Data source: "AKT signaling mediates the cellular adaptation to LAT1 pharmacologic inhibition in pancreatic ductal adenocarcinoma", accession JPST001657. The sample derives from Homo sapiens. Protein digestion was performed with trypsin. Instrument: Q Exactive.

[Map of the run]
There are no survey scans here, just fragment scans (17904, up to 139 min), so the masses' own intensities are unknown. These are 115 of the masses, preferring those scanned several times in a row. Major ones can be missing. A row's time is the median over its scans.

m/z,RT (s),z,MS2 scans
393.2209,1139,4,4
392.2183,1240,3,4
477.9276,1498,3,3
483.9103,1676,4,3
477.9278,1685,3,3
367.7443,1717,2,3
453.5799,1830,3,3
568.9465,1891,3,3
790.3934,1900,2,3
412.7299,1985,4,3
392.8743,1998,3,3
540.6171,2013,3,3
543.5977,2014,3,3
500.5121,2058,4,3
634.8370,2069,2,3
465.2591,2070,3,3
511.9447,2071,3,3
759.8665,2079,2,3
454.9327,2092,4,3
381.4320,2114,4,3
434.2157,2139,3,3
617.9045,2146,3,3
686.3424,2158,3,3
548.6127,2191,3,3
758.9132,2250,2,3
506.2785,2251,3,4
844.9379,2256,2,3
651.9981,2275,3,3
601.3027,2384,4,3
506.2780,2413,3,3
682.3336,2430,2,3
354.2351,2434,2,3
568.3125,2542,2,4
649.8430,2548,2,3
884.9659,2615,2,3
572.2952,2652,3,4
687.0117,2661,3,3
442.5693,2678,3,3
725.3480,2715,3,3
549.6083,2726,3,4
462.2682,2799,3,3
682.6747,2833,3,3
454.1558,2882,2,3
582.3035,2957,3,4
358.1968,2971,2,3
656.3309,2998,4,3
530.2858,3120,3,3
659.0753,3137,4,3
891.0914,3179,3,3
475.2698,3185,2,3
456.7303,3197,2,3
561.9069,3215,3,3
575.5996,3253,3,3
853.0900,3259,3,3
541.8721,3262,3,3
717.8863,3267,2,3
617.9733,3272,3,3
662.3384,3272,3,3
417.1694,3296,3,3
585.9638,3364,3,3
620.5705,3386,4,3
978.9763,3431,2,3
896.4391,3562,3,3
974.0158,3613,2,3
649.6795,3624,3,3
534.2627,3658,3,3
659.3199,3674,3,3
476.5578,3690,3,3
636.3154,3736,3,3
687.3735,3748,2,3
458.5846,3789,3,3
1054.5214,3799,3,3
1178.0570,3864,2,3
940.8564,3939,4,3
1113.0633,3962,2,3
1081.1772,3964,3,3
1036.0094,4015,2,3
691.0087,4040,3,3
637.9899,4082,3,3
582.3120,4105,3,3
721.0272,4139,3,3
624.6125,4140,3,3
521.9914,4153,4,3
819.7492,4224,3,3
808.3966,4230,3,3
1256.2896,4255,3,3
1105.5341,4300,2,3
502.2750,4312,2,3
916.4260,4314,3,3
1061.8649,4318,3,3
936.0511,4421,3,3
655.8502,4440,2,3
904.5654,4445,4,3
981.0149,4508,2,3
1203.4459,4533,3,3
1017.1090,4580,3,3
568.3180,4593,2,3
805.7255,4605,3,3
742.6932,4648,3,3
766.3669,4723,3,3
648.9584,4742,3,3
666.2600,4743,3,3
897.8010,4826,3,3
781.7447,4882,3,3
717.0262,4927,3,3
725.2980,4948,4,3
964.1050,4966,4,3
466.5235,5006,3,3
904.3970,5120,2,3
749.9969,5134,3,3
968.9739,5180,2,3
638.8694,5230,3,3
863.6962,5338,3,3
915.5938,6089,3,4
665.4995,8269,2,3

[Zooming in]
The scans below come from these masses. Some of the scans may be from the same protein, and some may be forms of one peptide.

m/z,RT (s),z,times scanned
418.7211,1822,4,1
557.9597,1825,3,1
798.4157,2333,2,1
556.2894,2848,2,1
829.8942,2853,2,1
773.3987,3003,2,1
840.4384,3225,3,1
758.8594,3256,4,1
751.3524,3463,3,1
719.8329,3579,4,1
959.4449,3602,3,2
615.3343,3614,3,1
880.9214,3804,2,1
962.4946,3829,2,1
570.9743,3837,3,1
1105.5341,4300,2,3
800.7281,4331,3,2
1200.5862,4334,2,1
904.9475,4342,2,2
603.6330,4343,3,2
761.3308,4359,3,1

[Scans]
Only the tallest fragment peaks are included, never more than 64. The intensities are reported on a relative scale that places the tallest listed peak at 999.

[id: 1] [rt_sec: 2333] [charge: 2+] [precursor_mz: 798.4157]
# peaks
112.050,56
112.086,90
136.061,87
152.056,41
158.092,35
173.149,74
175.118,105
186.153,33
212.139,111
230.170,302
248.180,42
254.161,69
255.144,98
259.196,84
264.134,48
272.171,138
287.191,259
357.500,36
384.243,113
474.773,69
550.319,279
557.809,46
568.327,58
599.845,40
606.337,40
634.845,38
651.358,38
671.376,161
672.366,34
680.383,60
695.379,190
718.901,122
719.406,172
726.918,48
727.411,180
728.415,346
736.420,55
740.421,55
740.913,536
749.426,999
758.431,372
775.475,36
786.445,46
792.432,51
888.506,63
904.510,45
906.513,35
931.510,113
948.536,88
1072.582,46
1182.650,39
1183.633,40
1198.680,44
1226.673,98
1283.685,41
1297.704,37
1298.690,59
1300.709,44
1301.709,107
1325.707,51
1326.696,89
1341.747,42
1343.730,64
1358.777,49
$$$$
Best candidate: [TMT6plex]-GPPS[Phospho]PRPAGPTPR, near certain
From: BTB/POZ domain-containing protein KCTD2 (KCTD2, Q14681)
Peak annotations: 175.12 = y1 | 272.17 = y2 | 695.38 = y7 | 948.54 = y9 | 474.77 = y9 2+ | 287.19 = b1 | 384.24 = b2 | 158.09 = y1-NH3 | 254.16 = y2-H2O | 255.14 = y2-NH3 | 931.51 = y9-NH3 | 557.81 = y11-H3PO4 2+ | 606.34 = y12-H3PO4 2+ | 550.32 = b4-H3PO4 | 1226.67 = b11-H3PO4 | 259.20 = a1 | 749.43 = p-H3PO4 2+ | 112.09 = immonium R-NH3 | 230.17 = cleaved tag

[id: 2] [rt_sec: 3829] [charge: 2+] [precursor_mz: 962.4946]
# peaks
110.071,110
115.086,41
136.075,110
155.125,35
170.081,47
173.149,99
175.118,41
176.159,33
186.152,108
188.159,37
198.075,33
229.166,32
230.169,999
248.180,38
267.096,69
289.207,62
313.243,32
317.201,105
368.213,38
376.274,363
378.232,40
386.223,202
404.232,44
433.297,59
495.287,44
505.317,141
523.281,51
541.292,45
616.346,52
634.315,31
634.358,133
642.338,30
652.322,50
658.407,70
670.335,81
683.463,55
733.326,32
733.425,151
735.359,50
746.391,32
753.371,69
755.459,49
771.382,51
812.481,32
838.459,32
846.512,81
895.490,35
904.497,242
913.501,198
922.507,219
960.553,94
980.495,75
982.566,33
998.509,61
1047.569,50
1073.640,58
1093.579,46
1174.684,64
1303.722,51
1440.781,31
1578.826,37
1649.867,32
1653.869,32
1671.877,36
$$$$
Best candidate: [TMT6plex]-SS[Phospho]HETLNIVEEK[TMT6plex], likely / [TMT6plex]-SSHET[Phospho]LNIVEEK[TMT6plex], long shot
The peaks do not settle the modification site.
From: Band 4.1-like protein 2 (EPB41L2, O43491)
Peak annotations (first sequence): 376.27 = y1 | 505.32 = y2 | 634.36 = y3 | 733.43 = y4 | 846.51 = y5 | 960.55 = y6 | 1073.64 = y7 | 1174.68 = y8 | 1303.72 = y9 | 1440.78 = y10 | 317.20 = b1 | 616.35 = y3-H2O | 386.22 = b2-H3PO4 | 523.28 = b3-H3PO4 | 652.32 = b4-H3PO4 | 753.37 = b5-H3PO4 | 980.50 = b7-H3PO4 | 1093.58 = b8-H3PO4 | 289.21 = a1 | 913.50 = p-H3PO4 2+ | 110.07 = immonium H | 230.17 = cleaved tag

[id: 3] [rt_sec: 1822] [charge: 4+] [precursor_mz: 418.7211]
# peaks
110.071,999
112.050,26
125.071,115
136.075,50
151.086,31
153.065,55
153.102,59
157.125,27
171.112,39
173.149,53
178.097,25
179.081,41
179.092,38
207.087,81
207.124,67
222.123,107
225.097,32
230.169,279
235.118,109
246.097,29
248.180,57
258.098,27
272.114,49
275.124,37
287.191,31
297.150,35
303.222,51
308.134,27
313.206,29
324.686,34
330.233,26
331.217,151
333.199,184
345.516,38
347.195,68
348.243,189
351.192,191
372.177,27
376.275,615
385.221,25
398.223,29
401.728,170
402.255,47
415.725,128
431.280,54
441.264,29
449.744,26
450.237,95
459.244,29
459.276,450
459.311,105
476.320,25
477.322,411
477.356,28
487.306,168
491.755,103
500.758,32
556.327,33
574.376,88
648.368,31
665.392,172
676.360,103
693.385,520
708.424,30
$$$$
Best candidate: [TMT6plex]-TQPHHST[Phospho]PTK[TMT6plex], toss-up / [TMT6plex]-TQPHHS[Phospho]TPTK[TMT6plex], toss-up
The peaks do not settle the modification site.
From: General transcription factor 3C polypeptide 1 (GTF3C1, Q12789)
Peak annotations (first sequence): 376.28 = y1 | 477.32 = y2 | 574.38 = y3 | 331.22 = b1 | 459.28 = b2 | 556.33 = b3 | 693.39 = b4 | 347.20 = b4 2+ | 415.73 = b5 2+ | 459.24 = b6 2+ | 459.31 = y2-H2O | 441.26 = b2-H2O | 676.36 = b4-NH3 | 450.24 = b6-H2O 2+ | 500.76 = b7-H3PO4 2+ | 303.22 = a1 | 431.28 = a2 | 665.39 = a4 | 207.09 = int(HS-H2O) | 207.12 = int(PH-CO) | 225.10 = int(HS) | 235.12 = int(PH) | 275.12 = int(HH) | 372.18 = int(PHH) | 110.07 = immonium H | 230.17 = cleaved tag

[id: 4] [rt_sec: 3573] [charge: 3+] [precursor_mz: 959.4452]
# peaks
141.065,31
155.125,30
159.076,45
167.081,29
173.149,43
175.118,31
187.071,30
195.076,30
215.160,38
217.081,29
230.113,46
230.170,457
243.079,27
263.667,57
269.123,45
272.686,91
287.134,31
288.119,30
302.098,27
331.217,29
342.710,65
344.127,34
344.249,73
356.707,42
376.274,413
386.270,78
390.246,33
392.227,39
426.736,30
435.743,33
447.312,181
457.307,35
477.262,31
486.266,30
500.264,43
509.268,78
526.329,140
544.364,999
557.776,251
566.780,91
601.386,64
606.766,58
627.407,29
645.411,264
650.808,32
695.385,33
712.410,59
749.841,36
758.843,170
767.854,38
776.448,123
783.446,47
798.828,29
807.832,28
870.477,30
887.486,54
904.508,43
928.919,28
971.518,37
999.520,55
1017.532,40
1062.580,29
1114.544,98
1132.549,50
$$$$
Best candidate: [TMT6plex]-RASWASEN[Deamidated]GET[Phospho]DAEGTQMTPAK[TMT6plex], very likely / [TMT6plex]-RAS[Phospho]WASENGETDAEGTQMTPAK[TMT6plex] selected as M+1, long shot
From: General transcription factor 3C polypeptide 1 (GTF3C1, Q12789)
Peak annotations (first sequence): 376.27 = y1 | 447.31 = y2 | 544.36 = y3 | 272.69 = y3 2+ | 645.41 = y4 | 776.45 = y5 | 904.51 = y6 | 1062.58 = y8 | 386.27 = b1 | 457.31 = b2 | 1017.53 = b7 | 509.27 = b7 2+ | 1132.55 = b8 | 566.78 = b8 2+ | 807.83 = b12 2+ | 627.41 = y4-H2O | 887.49 = y6-NH3 | 526.33 = b3-H2O | 263.67 = b3-H2O 2+ | 712.41 = b4-H2O | 356.71 = b4-H2O 2+ | 783.45 = b5-H2O | 392.23 = b5-H2O 2+ | 870.48 = b6-H2O | 435.74 = b6-H2O 2+ | 999.52 = b7-H2O | 500.26 = b7-H2O 2+ | 1114.54 = b8-H2O | 557.78 = b8-H2O 2+ | 650.81 = b10-H2O 2+ | 758.84 = b12-H3PO4 2+ | 798.83 = b12-H2O 2+ | 141.07 = int(AS-H2O) | 159.08 = int(AS) | 187.07 = int(GE) | 217.08 = int(SE) | 230.11 = int(TQ) | 269.12 = int(GTQ-H2O) | 287.13 = int(GTQ) | 288.12 = int(ASE) | 302.10 = int(EN[Deamidated]G) | 230.17 = cleaved tag

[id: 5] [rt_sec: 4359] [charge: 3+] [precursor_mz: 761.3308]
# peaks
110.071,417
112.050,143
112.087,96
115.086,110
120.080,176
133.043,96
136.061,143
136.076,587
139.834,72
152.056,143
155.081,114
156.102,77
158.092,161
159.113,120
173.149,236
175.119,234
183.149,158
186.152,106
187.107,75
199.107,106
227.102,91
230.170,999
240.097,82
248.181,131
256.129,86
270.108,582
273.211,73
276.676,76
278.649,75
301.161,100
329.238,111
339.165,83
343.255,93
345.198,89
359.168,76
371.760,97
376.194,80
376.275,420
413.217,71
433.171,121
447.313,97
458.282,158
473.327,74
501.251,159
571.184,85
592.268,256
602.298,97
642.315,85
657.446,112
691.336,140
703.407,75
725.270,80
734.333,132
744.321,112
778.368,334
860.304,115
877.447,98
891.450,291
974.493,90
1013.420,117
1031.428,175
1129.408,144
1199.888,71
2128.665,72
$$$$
Best candidate: [TMT6plex]-DSS[Phospho]TC[Carbamidomethyl]PGDYVLSVSENSR, toss-up / [TMT6plex]-DS[Phospho]STC[Carbamidomethyl]PGDYVLSVSENSR, long shot / [TMT6plex]-DSST[Phospho]C[Carbamidomethyl]PGDYVLSVSENSR, long shot
The peaks do not settle the modification site.
From: Crk-like protein (CRKL, P46109)
Peak annotations (first sequence): 175.12 = y1 | 376.19 = y3 | 592.27 = y5 | 691.34 = y6 | 778.37 = y7 | 891.45 = y8 | 345.20 = b1 | 860.30 = b5 | 1129.41 = b8 | 158.09 = y1-NH3 | 359.17 = y3-NH3 | 501.25 = b3-H3PO4 | 602.30 = b4-H3PO4 | 1031.43 = b8-H3PO4 | 270.11 = int(PGD) | 433.17 = int(PGDY) | 112.09 = immonium R-NH3 | 133.04 = immonium C(cam) | 136.08 = immonium Y | 230.17 = cleaved tag

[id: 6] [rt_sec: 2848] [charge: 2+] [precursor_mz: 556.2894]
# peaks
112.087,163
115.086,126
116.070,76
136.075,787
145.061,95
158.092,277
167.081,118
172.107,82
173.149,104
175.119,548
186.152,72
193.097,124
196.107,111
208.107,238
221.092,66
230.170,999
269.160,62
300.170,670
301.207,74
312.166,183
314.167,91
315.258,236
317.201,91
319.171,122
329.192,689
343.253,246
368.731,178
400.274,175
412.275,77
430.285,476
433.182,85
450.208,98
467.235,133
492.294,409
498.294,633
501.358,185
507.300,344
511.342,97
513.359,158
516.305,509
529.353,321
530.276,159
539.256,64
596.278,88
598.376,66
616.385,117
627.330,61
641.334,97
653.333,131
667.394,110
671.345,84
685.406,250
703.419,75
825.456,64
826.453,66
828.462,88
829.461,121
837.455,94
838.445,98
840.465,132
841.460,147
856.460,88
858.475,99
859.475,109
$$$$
Best candidate: [TMT6plex]-ISVSS[Phospho]PGR, near certain
From: Protein phosphatase 1 regulatory subunit 37 (PPP1R37, O75864)
Peak annotations: 175.12 = y1 | 329.19 = y3 | 343.25 = b1 | 430.29 = b2 | 529.35 = b3 | 616.39 = b4 | 158.09 = y1-NH3 | 312.17 = y3-NH3 | 671.35 = y7-H3PO4 | 412.28 = b2-H2O | 511.34 = b3-H2O | 598.38 = b4-H2O | 685.41 = b5-H3PO4 | 315.26 = a1 | 501.36 = a3 | 507.30 = p-H3PO4 2+ | 112.09 = immonium R-NH3 | 230.17 = cleaved tag

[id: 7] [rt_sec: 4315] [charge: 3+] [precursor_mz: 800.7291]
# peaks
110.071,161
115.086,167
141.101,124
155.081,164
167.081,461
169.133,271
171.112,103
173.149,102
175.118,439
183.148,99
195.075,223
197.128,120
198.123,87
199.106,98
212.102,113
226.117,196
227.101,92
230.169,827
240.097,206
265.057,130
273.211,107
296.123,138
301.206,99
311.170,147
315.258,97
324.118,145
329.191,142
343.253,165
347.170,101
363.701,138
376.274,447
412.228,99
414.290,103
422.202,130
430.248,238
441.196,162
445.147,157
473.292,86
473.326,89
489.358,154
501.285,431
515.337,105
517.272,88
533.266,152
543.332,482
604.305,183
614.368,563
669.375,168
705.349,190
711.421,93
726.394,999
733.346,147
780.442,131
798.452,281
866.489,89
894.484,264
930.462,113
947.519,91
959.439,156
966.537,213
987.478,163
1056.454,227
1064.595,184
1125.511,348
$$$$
Best candidate: [TMT6plex]-AEAPAGPALGLPS[Phospho]PEAESGVDR, near certain
From: Nuclear cap-binding protein subunit 3 (NCBP3, Q53F19)
Peak annotations: 175.12 = y1 | 533.27 = y5 | 733.35 = y7 | 959.44 = y9 | 301.21 = b1 | 430.25 = b2 | 501.29 = b3 | 669.38 = b5 | 726.39 = b6 | 894.48 = b8 | 1064.60 = b10 | 1125.51 = y11-H3PO4 | 273.21 = a1 | 473.29 = a3 | 866.49 = a8 | 226.12 = int(PAG) | 230.17 = cleaved tag

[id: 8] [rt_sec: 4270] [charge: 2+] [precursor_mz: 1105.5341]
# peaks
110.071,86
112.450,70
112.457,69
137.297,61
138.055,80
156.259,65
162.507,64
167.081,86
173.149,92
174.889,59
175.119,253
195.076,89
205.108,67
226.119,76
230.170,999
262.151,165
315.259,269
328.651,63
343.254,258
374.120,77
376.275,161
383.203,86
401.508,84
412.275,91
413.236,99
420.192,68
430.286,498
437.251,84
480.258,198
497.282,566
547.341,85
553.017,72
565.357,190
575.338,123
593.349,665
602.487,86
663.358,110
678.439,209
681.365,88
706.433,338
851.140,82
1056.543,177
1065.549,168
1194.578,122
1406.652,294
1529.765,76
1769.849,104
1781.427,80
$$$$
Best candidate: [TMT6plex]-ISYIPDEEVSS[Phospho]PSPPQR, toss-up / [TMT6plex]-ISYIPDEEVSSPS[Phospho]PPQR, long shot / [TMT6plex]-ISYIPDEEVS[Phospho]SPSPPQR, long shot
The peaks do not settle the modification site.
From: Insulin-like growth factor 2 mRNA-binding protein 2 (IGF2BP2, Q9Y6M1)
Peak annotations (first sequence): 175.12 = y1 | 497.28 = y4 | 681.37 = y6 | 343.25 = b1 | 430.29 = b2 | 593.35 = b3 | 706.43 = b4 | 383.20 = y3-NH3 | 480.26 = y4-NH3 | 663.36 = y6-H2O | 1194.58 = y11-H3PO4 | 1406.65 = y13-H3PO4 | 412.28 = b2-H2O | 575.34 = b3-H2O | 315.26 = a1 | 565.36 = a3 | 678.44 = a4 | 1056.54 = p-H3PO4 2+ | 226.12 = int(PQ) | 374.12 = int(DEE) | 230.17 = cleaved tag

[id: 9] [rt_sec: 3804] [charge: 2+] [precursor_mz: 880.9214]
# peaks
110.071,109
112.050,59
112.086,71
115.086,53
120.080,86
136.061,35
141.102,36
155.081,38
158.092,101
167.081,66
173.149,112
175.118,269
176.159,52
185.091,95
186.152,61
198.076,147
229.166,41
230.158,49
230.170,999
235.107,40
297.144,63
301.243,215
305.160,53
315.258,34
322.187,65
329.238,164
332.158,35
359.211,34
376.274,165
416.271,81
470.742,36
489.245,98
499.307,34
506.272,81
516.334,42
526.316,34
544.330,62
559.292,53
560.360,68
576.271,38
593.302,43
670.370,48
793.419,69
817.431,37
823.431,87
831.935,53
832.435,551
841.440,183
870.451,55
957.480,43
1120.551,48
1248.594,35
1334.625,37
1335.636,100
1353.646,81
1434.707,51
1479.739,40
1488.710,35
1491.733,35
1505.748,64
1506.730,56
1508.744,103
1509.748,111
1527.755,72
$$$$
Best candidate: [TMT6plex]-VSQGS[Phospho]AESLSPSFR, near certain
From: Inactive tyrosine-protein kinase PRAG1 (PRAG1, Q86YV5)
Peak annotations: 175.12 = y1 | 322.19 = y2 | 506.27 = y4 | 593.30 = y5 | 793.42 = y7 | 329.24 = b1 | 416.27 = b2 | 544.33 = b3 | 158.09 = y1-NH3 | 305.16 = y2-NH3 | 489.25 = y4-NH3 | 576.27 = y5-NH3 | 526.32 = b3-H2O | 670.37 = b5-H3PO4 | 870.45 = b7-H3PO4 | 957.48 = b8-H3PO4 | 1334.63 = b11-H2O | 301.24 = a1 | 516.33 = a3 | 831.94 = p-H3PO4 2+ | 332.16 = int(PSF) | 112.09 = immonium R-NH3 | 120.08 = immonium F | 230.17 = cleaved tag

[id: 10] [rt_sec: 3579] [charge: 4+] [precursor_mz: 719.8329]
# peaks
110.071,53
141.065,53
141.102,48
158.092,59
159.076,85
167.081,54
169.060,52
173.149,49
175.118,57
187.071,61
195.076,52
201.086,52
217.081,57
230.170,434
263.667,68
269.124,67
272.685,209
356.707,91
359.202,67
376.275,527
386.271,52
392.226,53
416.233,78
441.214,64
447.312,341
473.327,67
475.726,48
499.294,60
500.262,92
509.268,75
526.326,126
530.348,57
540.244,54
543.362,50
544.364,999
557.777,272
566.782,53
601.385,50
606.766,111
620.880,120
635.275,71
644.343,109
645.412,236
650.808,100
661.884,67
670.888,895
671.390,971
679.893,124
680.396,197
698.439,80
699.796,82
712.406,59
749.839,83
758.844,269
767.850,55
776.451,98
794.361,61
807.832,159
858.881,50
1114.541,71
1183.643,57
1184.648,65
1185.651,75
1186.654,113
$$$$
The same neutral mass as scan 4, in a different charge state and at about the same time. A modification may sit on another residue here, which would move the fragments between the two sites. Shared peaks include scan 4's b1, b12 2+, y1, y2, y3, y3 2+, y4 and y5.
Best candidate: [TMT6plex]-RAS[Phospho]WASEN[Deamidated]GETDAEGTQMTPAK[TMT6plex], very likely
From: General transcription factor 3C polypeptide 1 (GTF3C1, Q12789)
Peak annotations: 376.28 = y1 | 447.31 = y2 | 544.36 = y3 | 272.69 = y3 2+ | 645.41 = y4 | 776.45 = y5 | 386.27 = b1 | 441.21 = b5 2+ | 606.77 = b8 2+ | 635.28 = b9 2+ | 699.80 = b10 2+ | 807.83 = b12 2+ | 526.33 = b3-H3PO4 | 263.67 = b3-H3PO4 2+ | 712.41 = b4-H3PO4 | 356.71 = b4-H3PO4 2+ | 392.23 = b5-H3PO4 2+ | 475.73 = b6-H2O 2+ | 500.26 = b7-H3PO4 2+ | 540.24 = b7-H2O 2+ | 1114.54 = b8-H3PO4 | 557.78 = b8-H3PO4 2+ | 650.81 = b10-H3PO4 2+ | 758.84 = b12-H3PO4 2+ | 794.36 = b13-H3PO4 2+ | 858.88 = b14-H3PO4 2+ | 141.07 = int(AS-H2O) | 159.08 = int(AS) | 169.06 = int(GE-H2O) | 187.07 = int(GE) | 201.09 = int(AE) | 217.08 = int(SE) | 230.17 = cleaved tag

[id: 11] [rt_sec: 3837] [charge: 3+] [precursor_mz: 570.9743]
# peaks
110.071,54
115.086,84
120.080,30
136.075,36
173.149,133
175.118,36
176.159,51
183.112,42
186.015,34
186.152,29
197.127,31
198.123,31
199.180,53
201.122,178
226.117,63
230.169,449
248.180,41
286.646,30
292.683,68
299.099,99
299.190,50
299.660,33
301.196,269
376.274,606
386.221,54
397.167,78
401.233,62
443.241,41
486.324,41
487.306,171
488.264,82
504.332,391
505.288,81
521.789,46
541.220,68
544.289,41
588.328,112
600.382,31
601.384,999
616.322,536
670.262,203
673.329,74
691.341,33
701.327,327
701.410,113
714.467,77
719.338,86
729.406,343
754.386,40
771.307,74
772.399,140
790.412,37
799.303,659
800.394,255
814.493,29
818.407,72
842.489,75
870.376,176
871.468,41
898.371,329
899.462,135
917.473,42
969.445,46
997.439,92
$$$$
Best candidate: no confident match

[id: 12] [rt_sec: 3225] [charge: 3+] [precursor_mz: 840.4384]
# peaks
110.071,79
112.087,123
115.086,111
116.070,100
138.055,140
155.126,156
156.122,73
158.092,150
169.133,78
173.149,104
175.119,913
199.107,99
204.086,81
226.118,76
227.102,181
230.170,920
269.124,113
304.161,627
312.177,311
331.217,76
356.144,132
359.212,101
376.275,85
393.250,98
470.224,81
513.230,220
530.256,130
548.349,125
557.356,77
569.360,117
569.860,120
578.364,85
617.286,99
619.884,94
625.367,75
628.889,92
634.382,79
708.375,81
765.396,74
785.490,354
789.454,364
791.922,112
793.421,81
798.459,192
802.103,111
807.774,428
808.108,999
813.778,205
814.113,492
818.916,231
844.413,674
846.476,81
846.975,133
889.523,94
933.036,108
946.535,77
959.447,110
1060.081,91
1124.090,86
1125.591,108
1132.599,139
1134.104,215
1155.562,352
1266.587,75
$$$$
Best candidate: [TMT6plex]-EK[TMT6plex]S[Phospho]PVREPVDNLSPEER, near certain
From: Probable RNA-binding protein 23 (RBM23, Q86U06)
Peak annotations: 175.12 = y1 | 304.16 = y2 | 530.26 = y4 | 617.29 = y5 | 844.41 = y7 | 959.45 = y8 | 1155.56 = y10 | 818.92 = y14 2+ | 359.21 = b1 | 158.09 = y1-NH3 | 513.23 = y4-NH3 | 1266.59 = y11-H2O | 785.49 = b3-H3PO4 | 393.25 = b3-H3PO4 2+ | 569.36 = b6-H3PO4 2+ | 789.45 = b10-H3PO4 2+ | 846.48 = b11-H3PO4 2+ | 946.54 = b13-H3PO4 2+ | 331.22 = a1 | 807.77 = p-H3PO4 3+ | 199.11 = int(EP-CO) | 227.10 = int(EP) | 356.14 = int(PEE) | 112.09 = immonium R-NH3 | 230.17 = cleaved tag | 569.86 = b6-H3PO4 2+ isotope | 808.11 = p-H3PO4 3+ isotope | 846.98 = b11-H3PO4 2+ isotope

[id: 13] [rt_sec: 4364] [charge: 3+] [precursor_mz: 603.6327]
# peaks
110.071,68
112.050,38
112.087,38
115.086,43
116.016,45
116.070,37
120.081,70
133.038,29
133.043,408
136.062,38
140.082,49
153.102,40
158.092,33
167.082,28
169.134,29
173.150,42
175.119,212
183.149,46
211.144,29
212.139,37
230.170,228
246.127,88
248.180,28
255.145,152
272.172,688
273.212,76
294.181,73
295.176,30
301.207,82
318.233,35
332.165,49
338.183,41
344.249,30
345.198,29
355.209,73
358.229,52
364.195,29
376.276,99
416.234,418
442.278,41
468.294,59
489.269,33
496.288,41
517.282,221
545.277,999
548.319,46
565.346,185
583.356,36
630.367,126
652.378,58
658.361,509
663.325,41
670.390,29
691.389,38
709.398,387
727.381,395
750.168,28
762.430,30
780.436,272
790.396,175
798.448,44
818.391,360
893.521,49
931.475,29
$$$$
Best candidate: [TMT6plex]-ADEIC[Carbamidomethyl]IAGSPLT[Phospho]PR, near certain
From: Retinoblastoma-like protein 2 (RBL2, Q08999)
Peak annotations: 175.12 = y1 | 272.17 = y2 | 663.33 = y5 | 332.17 = y5 2+ | 301.21 = b1 | 416.23 = b2 | 545.28 = b3 | 658.36 = b4 | 818.39 = b5 | 931.48 = b6 | 158.09 = y1-NH3 | 255.15 = y2-NH3 | 355.21 = y3-H3PO4 | 468.29 = y4-H3PO4 | 565.35 = y5-H3PO4 | 652.38 = y6-H3PO4 | 709.40 = y7-H3PO4 | 780.44 = y8-H3PO4 | 893.52 = y9-H3PO4 | 273.21 = a1 | 517.28 = a3 | 630.37 = a4 | 790.40 = a5 | 183.15 = int(PL-CO) | 211.14 = int(PL) | 112.09 = immonium R-NH3 | 133.04 = immonium C(cam) | 230.17 = cleaved tag

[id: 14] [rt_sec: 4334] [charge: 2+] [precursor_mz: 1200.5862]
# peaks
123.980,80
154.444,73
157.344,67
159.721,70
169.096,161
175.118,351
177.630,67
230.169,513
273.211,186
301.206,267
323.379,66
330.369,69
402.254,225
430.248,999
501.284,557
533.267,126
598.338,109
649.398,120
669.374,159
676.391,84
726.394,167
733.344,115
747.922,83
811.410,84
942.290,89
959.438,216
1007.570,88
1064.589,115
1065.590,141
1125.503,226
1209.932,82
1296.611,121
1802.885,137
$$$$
The same neutral mass as scan 7, in a different charge state and at about the same time. Recurring here: that scan's b3, b5, b6, b10, y1, y5, y7 and y9.
Best candidate: [TMT6plex]-AEAPAGPALGLPS[Phospho]PEAESGVDR, near certain
From: Nuclear cap-binding protein subunit 3 (NCBP3, Q53F19)
Peak annotations: 175.12 = y1 | 533.27 = y5 | 733.34 = y7 | 959.44 = y9 | 301.21 = b1 | 430.25 = b2 | 501.28 = b3 | 598.34 = b4 | 669.37 = b5 | 726.39 = b6 | 1007.57 = b9 | 1064.59 = b10 | 1125.50 = y11-H3PO4 | 273.21 = a1 | 402.25 = a2 | 169.10 = int(AP) | 230.17 = cleaved tag | 1065.59 = b10 isotope

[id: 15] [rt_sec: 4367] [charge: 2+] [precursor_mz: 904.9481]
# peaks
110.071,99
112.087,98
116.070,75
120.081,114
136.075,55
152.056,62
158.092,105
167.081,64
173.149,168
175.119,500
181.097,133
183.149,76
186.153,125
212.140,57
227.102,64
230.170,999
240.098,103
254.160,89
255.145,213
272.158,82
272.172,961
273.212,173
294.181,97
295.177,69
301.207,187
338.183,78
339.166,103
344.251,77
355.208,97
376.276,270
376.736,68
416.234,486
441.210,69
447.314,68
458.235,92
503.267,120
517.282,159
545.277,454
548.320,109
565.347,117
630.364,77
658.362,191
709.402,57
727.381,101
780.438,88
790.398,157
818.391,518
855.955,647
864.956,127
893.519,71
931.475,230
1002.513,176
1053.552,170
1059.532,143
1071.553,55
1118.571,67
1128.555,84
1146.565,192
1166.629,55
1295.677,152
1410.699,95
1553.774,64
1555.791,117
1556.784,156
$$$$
The same neutral mass as scan 13, in a different charge state and at about the same time. The peaks in common include scan 13's b1, b2, b3, b4, b5, b6, y1 and y2.
Best candidate: [TMT6plex]-ADEIC[Carbamidomethyl]IAGSPLT[Phospho]PR, near certain
From: Retinoblastoma-like protein 2 (RBL2, Q08999)
Peak annotations: 175.12 = y1 | 272.17 = y2 | 301.21 = b1 | 416.23 = b2 | 545.28 = b3 | 658.36 = b4 | 818.39 = b5 | 931.48 = b6 | 1002.51 = b7 | 1059.53 = b8 | 1146.57 = b9 | 158.09 = y1-NH3 | 254.16 = y2-H2O | 255.15 = y2-NH3 | 355.21 = y3-H3PO4 | 565.35 = y5-H3PO4 | 709.40 = y7-H3PO4 | 780.44 = y8-H3PO4 | 893.52 = y9-H3PO4 | 1053.55 = y10-H3PO4 | 1166.63 = y11-H3PO4 | 1295.68 = y12-H3PO4 | 1410.70 = y13-H3PO4 | 1128.56 = b9-H2O | 273.21 = a1 | 517.28 = a3 | 630.36 = a4 | 790.40 = a5 | 1118.57 = a9 | 855.96 = p-H3PO4 2+ | 112.09 = immonium R-NH3 | 230.17 = cleaved tag

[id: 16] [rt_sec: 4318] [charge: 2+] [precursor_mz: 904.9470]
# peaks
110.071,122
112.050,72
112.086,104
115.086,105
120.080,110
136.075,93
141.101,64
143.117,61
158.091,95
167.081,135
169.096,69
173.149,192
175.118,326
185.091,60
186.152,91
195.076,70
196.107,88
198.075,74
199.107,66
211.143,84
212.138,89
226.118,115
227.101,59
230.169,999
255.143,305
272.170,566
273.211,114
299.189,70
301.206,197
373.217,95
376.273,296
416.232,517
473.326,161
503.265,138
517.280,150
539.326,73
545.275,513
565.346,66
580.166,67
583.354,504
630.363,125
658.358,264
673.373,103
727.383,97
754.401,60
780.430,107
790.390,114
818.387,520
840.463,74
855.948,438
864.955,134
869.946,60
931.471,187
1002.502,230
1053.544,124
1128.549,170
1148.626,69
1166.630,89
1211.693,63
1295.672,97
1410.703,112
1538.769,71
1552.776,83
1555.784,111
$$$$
Same precursor as scan 15. A modification may sit on another residue here, which would move the fragments between the two sites. Shared peaks include scan 15's b2, b3, b4, b5, b6, b7, y1 and y2.
Best candidate: [TMT6plex]-ADEIC[Carbamidomethyl]IAGS[Phospho]PLTPR, near certain
From: Retinoblastoma-like protein 2 (RBL2, Q08999)
Peak annotations: 175.12 = y1 | 272.17 = y2 | 373.22 = y3 | 583.35 = y5 | 301.21 = b1 | 416.23 = b2 | 545.28 = b3 | 658.36 = b4 | 818.39 = b5 | 931.47 = b6 | 1002.50 = b7 | 158.09 = y1-NH3 | 255.14 = y2-NH3 | 565.35 = y5-H2O | 780.43 = y8-H3PO4 | 1053.54 = y10-H3PO4 | 1166.63 = y11-H3PO4 | 1295.67 = y12-H3PO4 | 1410.70 = y13-H3PO4 | 1128.55 = b9-H3PO4 | 273.21 = a1 | 517.28 = a3 | 630.36 = a4 | 790.39 = a5 | 855.95 = p-H3PO4 2+ | 199.11 = int(TP) | 211.14 = int(PL) | 112.09 = immonium R-NH3 | 230.17 = cleaved tag

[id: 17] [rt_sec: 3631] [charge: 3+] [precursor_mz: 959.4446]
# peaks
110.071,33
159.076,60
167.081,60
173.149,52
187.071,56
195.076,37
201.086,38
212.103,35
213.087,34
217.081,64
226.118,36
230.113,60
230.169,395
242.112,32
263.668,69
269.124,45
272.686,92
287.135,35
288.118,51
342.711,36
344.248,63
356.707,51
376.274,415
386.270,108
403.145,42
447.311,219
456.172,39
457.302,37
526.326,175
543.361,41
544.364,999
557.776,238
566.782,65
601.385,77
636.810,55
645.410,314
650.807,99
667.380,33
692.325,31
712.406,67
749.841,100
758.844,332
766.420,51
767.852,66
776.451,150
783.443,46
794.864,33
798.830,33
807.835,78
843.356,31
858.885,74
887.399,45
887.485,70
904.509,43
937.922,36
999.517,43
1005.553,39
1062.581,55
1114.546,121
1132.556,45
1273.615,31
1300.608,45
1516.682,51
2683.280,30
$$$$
Same precursor as scan 4. A modification may sit on another residue here, which would move the fragments between the two sites. Shared peaks include that scan's y1, y2, y3, y3 2+, y4, y5, y6 and y8.
Best candidate: [TMT6plex]-RASWAS[Phospho]EN[Deamidated]GETDAEGTQMTPAK[TMT6plex], very likely
From: General transcription factor 3C polypeptide 1 (GTF3C1, Q12789)
Peak annotations: 376.27 = y1 | 447.31 = y2 | 544.36 = y3 | 272.69 = y3 2+ | 645.41 = y4 | 776.45 = y5 | 904.51 = y6 | 1005.55 = y7 | 1062.58 = y8 | 386.27 = b1 | 457.30 = b2 | 807.84 = b12 2+ | 843.36 = b13 2+ | 887.49 = y6-NH3 | 526.33 = b3-H2O | 263.67 = b3-H2O 2+ | 712.41 = b4-H2O | 356.71 = b4-H2O 2+ | 783.44 = b5-H2O | 999.52 = b7-H3PO4 | 1114.55 = b8-H3PO4 | 557.78 = b8-H3PO4 2+ | 1300.61 = b10-H3PO4 | 650.81 = b10-H3PO4 2+ | 1516.68 = b12-H3PO4 | 758.84 = b12-H3PO4 2+ | 798.83 = b12-H2O 2+ | 858.89 = b14-H3PO4 2+ | 887.40 = b15-H3PO4 2+ | 937.92 = b16-H3PO4 2+ | 159.08 = int(AS) | 187.07 = int(GE) | 201.09 = int(AE) | 212.10 = int(TQ-H2O) | 217.08 = int(TD) | 230.11 = int(TQ) | 269.12 = int(GTQ-H2O) | 287.14 = int(GTQ) | 288.12 = int(GET) | 403.15 = int(N[Deamidated]GET) | 230.17 = cleaved tag

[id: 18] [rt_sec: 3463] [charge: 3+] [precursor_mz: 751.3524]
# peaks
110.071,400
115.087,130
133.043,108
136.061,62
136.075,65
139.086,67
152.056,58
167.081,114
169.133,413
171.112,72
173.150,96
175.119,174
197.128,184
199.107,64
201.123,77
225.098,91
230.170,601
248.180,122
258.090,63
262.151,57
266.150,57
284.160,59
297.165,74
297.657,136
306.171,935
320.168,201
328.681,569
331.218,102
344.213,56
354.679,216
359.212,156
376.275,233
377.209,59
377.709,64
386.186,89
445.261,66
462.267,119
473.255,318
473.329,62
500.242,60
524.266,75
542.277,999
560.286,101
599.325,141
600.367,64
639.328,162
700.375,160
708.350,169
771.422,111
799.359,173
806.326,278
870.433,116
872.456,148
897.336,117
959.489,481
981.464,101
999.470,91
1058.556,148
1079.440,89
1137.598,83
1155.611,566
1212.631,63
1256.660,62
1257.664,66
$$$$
Best candidate: [TMT6plex]-ENS[Phospho]PC[Carbamidomethyl]VTPVSTATHSLSR, very likely
From: Retinoblastoma-like protein 2 (RBL2, Q08999)
Peak annotations: 175.12 = y1 | 262.15 = y2 | 462.27 = y4 | 599.33 = y5 | 700.38 = y6 | 872.46 = y8 | 959.49 = y9 | 1058.56 = y10 | 1155.61 = y11 | 1256.66 = y12 | 359.21 = b1 | 473.26 = b2 | 897.34 = b5 | 1137.60 = y11-H2O | 542.28 = b3-H3PO4 | 639.33 = b4-H3PO4 | 799.36 = b5-H3PO4 | 999.47 = b7-H3PO4 | 1079.44 = b7-H2O | 331.22 = a1 | 445.26 = a2 | 169.13 = int(PV-CO) | 171.11 = int(TP-CO) | 197.13 = int(PV) | 199.11 = int(TP) | 201.12 = int(VT) | 225.10 = int(HS) | 258.09 = int(PC[Carbamidomethyl]) | 266.15 = int(PVS-H2O) | 284.16 = int(PVS) | 110.07 = immonium H | 133.04 = immonium C(cam) | 230.17 = cleaved tag | 1257.66 = y12 isotope

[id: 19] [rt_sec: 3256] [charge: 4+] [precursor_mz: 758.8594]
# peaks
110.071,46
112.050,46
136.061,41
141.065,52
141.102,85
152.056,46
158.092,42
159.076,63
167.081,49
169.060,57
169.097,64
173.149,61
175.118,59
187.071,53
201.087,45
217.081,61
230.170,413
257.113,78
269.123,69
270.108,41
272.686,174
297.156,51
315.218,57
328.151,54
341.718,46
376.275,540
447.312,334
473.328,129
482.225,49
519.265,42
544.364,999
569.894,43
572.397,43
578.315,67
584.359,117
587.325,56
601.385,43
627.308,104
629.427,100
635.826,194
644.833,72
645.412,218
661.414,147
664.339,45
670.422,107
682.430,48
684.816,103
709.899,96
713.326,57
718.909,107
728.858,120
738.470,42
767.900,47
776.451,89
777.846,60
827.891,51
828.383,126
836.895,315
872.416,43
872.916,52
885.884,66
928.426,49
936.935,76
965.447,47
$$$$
Relative to scan 4, this peptide measures about 156.09 Da heavier. Recurring here: scan 4's y1, y2, y3, y3 2+, y4 and y5. Moved by the same mass, divided by the ion's charge: that scan's b12 2+ to 885.88 (b13 2+ here).
Best candidate: [TMT6plex]-RRAS[Phospho]WASEN[Deamidated]GETDAEGTQMTPAK[TMT6plex], very likely
From: General transcription factor 3C polypeptide 1 (GTF3C1, Q12789)
Peak annotations: 376.28 = y1 | 447.31 = y2 | 544.36 = y3 | 272.69 = y3 2+ | 645.41 = y4 | 776.45 = y5 | 519.27 = b6 2+ | 627.31 = b8 2+ | 684.82 = b9 2+ | 713.33 = b10 2+ | 777.85 = b11 2+ | 885.88 = b13 2+ | 682.43 = b4-H3PO4 | 341.72 = b4-H3PO4 2+ | 578.32 = b8-H3PO4 2+ | 635.83 = b9-H3PO4 2+ | 664.34 = b10-H3PO4 2+ | 728.86 = b11-H3PO4 2+ | 836.90 = b13-H3PO4 2+ | 872.42 = b14-H3PO4 2+ | 936.94 = b15-H3PO4 2+ | 965.45 = b16-H3PO4 2+ | 141.07 = int(AS-H2O) | 141.10 = int(PA-CO) | 159.08 = int(AS) | 169.06 = int(GE-H2O) | 169.10 = int(PA) | 187.07 = int(GE) | 201.09 = int(AE) | 217.08 = int(SE) | 230.17 = cleaved tag | 872.92 = b14-H3PO4 2+ isotope

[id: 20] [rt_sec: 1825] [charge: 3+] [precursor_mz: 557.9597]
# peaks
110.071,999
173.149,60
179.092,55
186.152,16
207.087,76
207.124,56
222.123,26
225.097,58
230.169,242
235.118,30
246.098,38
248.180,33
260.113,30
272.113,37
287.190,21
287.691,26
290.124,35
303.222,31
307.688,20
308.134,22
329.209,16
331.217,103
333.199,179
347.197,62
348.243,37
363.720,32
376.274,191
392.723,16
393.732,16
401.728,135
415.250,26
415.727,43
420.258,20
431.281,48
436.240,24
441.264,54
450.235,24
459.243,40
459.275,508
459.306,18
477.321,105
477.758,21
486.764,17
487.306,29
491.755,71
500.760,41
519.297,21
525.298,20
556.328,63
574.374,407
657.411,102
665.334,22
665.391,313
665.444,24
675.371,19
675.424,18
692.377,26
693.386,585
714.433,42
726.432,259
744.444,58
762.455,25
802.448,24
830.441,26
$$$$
Best candidate: [TMT6plex]-TQPHHST[Phospho]PTK[TMT6plex], likely / [TMT6plex]-TQPHHS[Phospho]TPTK[TMT6plex], long shot
The peaks do not settle the modification site.
From: General transcription factor 3C polypeptide 1 (GTF3C1, Q12789)
Peak annotations (first sequence): 376.27 = y1 | 477.32 = y2 | 574.37 = y3 | 287.69 = y3 2+ | 331.22 = b1 | 459.28 = b2 | 556.33 = b3 | 693.39 = b4 | 347.20 = b4 2+ | 830.44 = b5 | 415.73 = b5 2+ | 459.24 = b6 2+ | 657.41 = y4-H3PO4 | 329.21 = y4-H3PO4 2+ | 744.44 = y5-H3PO4 | 441.26 = b2-H2O | 675.37 = b4-H2O | 450.24 = b6-H2O 2+ | 500.76 = b7-H3PO4 2+ | 303.22 = a1 | 431.28 = a2 | 665.39 = a4 | 802.45 = a5 | 525.30 = p-H3PO4 3+ | 207.09 = int(HS-H2O) | 207.12 = int(PH-CO) | 225.10 = int(HS) | 235.12 = int(PH) | 110.07 = immonium H | 230.17 = cleaved tag

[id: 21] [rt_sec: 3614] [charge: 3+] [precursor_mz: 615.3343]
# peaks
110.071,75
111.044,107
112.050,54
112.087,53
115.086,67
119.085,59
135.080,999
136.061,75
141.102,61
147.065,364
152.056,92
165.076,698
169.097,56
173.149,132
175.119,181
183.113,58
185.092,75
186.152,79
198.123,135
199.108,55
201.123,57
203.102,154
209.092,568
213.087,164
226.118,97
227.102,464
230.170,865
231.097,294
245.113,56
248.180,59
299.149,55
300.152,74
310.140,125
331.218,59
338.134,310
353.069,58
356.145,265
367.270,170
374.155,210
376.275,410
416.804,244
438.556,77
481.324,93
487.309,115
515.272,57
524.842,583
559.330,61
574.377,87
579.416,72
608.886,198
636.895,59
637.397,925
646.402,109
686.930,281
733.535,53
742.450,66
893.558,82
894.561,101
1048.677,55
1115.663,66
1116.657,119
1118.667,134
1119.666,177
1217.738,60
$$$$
Best candidate: [Acetyl]-TTEVGS[Phospho]VSEVK[TMT6plex]K[TMT6plex], near certain
From: Band 4.1-like protein 2 (EPB41L2, O43491)
Peak annotations: 376.28 = y1 | 733.54 = y2 | 367.27 = y2 2+ | 416.80 = y3 2+ | 481.32 = y4 2+ | 1048.68 = y5 | 524.84 = y5 2+ | 574.38 = y6 2+ | 245.11 = b2 | 374.16 = b3 | 608.89 = y7-H3PO4 2+ | 637.40 = y8-H3PO4 2+ | 686.93 = y9-H3PO4 2+ | 227.10 = b2-H2O | 356.15 = b3-H2O | 230.17 = cleaved tag

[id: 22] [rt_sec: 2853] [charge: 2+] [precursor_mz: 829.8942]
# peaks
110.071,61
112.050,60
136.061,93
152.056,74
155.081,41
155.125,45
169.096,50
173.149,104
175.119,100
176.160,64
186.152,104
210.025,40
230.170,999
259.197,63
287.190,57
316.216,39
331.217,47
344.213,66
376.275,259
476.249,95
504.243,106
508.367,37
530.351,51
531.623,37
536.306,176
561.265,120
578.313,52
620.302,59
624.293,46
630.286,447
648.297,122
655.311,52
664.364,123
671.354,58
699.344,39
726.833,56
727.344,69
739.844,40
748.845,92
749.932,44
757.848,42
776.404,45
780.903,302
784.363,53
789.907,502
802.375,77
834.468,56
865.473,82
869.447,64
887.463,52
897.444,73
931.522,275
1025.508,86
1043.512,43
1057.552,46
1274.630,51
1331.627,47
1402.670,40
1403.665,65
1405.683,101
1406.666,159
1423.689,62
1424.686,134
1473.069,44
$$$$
Best candidate: [TMT6plex]-GGC[Carbamidomethyl]GS[Phospho]PGLQC[Carbamidomethyl]K[TMT6plex], near certain
From: Inactive tyrosine-protein kinase PRAG1 (PRAG1, Q86YV5)
Peak annotations: 376.28 = y1 | 536.31 = y2 | 664.36 = y3 | 834.47 = y5 | 931.52 = y6 | 287.19 = b1 | 344.21 = b2 | 504.24 = b3 | 561.27 = b4 | 630.29 = b5-H3PO4 | 727.34 = b6-H3PO4 | 784.36 = b7-H3PO4 | 897.44 = b8-H3PO4 | 1025.51 = b9-H3PO4 | 259.20 = a1 | 316.22 = a2 | 476.25 = a3 | 780.90 = p-H3PO4 2+ | 230.17 = cleaved tag

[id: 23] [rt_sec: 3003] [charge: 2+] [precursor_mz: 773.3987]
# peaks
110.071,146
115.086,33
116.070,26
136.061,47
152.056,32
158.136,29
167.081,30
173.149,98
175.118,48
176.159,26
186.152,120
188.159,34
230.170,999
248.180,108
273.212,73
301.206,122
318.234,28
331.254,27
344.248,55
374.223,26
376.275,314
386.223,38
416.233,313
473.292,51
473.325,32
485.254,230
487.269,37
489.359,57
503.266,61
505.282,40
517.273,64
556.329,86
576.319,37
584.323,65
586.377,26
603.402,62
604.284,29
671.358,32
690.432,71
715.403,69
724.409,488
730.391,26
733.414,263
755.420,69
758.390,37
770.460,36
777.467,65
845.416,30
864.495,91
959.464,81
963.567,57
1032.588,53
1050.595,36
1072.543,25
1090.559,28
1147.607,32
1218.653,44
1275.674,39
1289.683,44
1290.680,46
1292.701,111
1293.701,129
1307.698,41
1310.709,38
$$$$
Best candidate: [TMT6plex]-ADS[Phospho]VSSSNIK[TMT6plex], near certain
From: Nuclear cap-binding protein subunit 3 (NCBP3, Q53F19)
Peak annotations: 376.28 = y1 | 489.36 = y2 | 603.40 = y3 | 690.43 = y4 | 777.47 = y5 | 864.50 = y6 | 963.57 = y7 | 301.21 = b1 | 416.23 = b2 | 586.38 = y3-NH3 | 1032.59 = y8-H3PO4 | 1147.61 = y9-H3PO4 | 485.25 = b3-H3PO4 | 584.32 = b4-H3PO4 | 671.36 = b5-H3PO4 | 758.39 = b6-H3PO4 | 845.42 = b7-H3PO4 | 959.46 = b8-H3PO4 | 1072.54 = b9-H3PO4 | 273.21 = a1 | 724.41 = p-H3PO4 2+ | 230.17 = cleaved tag

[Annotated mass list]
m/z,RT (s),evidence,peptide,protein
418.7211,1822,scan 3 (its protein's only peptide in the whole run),[TMT6plex]-TQPHHST[Phospho]PTK[TMT6plex] (site uncertain),GTF3C1 (rests on one peptide)
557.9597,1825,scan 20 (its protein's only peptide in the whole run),[TMT6plex]-TQPHHST[Phospho]PTK[TMT6plex] (site uncertain),GTF3C1 (rests on one peptide)
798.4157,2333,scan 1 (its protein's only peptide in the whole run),[TMT6plex]-GPPS[Phospho]PRPAGPTPR,KCTD2 (rests on one peptide)
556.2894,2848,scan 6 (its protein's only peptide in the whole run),[TMT6plex]-ISVSS[Phospho]PGR,PPP1R37 (rests on one peptide)
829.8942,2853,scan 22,[TMT6plex]-GGC[Carbamidomethyl]GS[Phospho]PGLQC[Carbamidomethyl]K[TMT6plex],PRAG1
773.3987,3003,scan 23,[TMT6plex]-ADS[Phospho]VSSSNIK[TMT6plex],NCBP3
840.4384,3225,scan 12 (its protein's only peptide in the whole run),[TMT6plex]-EK[TMT6plex]S[Phospho]PVREPVDNLSPEER,RBM23 (rests on one peptide)
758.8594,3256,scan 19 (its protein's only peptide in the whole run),[TMT6plex]-RRAS[Phospho]WASEN[Deamidated]GETDAEGTQMTPAK[TMT6plex],GTF3C1 (rests on one peptide)
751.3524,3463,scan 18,[TMT6plex]-ENS[Phospho]PC[Carbamidomethyl]VTPVSTATHSLSR,RBL2
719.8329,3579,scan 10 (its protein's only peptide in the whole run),[TMT6plex]-RAS[Phospho]WASEN[Deamidated]GETDAEGTQMTPAK[TMT6plex],GTF3C1 (rests on one peptide)
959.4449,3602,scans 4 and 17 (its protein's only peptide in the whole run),[TMT6plex]-RASWAS[Phospho]EN[Deamidated]GETDAEGTQMTPAK[TMT6plex],GTF3C1 (rests on one peptide)
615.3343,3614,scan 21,[Acetyl]-TTEVGS[Phospho]VSEVK[TMT6plex]K[TMT6plex],EPB41L2
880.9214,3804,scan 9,[TMT6plex]-VSQGS[Phospho]AESLSPSFR,PRAG1
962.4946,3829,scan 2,[TMT6plex]-SS[Phospho]HETLNIVEEK[TMT6plex] (site uncertain),EPB41L2
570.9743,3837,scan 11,unlabelled,-
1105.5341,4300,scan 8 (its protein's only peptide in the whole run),[TMT6plex]-ISYIPDEEVSS[Phospho]PSPPQR (site uncertain),IGF2BP2 (rests on one peptide)
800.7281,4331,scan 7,[TMT6plex]-AEAPAGPALGLPS[Phospho]PEAESGVDR,NCBP3
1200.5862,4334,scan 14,[TMT6plex]-AEAPAGPALGLPS[Phospho]PEAESGVDR,NCBP3
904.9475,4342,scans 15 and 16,[TMT6plex]-ADEIC[Carbamidomethyl]IAGSPLT[Phospho]PR,RBL2
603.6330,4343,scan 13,[TMT6plex]-ADEIC[Carbamidomethyl]IAGSPLT[Phospho]PR,RBL2
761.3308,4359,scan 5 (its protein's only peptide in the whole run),[TMT6plex]-DSS[Phospho]TC[Carbamidomethyl]PGDYVLSVSENSR (site uncertain),CRKL (rests on one peptide)

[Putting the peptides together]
- Scans 2 and 21: 2 peptides of Band 4.1-like protein 2 (EPB41L2, O43491). These scans cover residues 2-13 and 682-693 of its 1005 residues.
- Scans 3, 4, 10, 17, 19 and 20: 3 peptides of General transcription factor 3C polypeptide 1 (GTF3C1, Q12789). These scans cover residues 508-517 and 1862-1884 of its 2109 residues.
- Scans 7, 14 and 23: 2 peptides of Nuclear cap-binding protein subunit 3 (NCBP3, Q53F19). These scans cover residues 13-34 and 442-451 of its 620 residues.
- Scans 9 and 22: 2 peptides of Inactive tyrosine-protein kinase PRAG1 (PRAG1, Q86YV5). These scans cover residues 736-749 and 903-913 of its 1406 residues.
- Scans 13, 15, 16 and 18: 2 peptides of Retinoblastoma-like protein 2 (RBL2, Q08999). These scans cover residues 411-428 and 631-644 of its 1139 residues.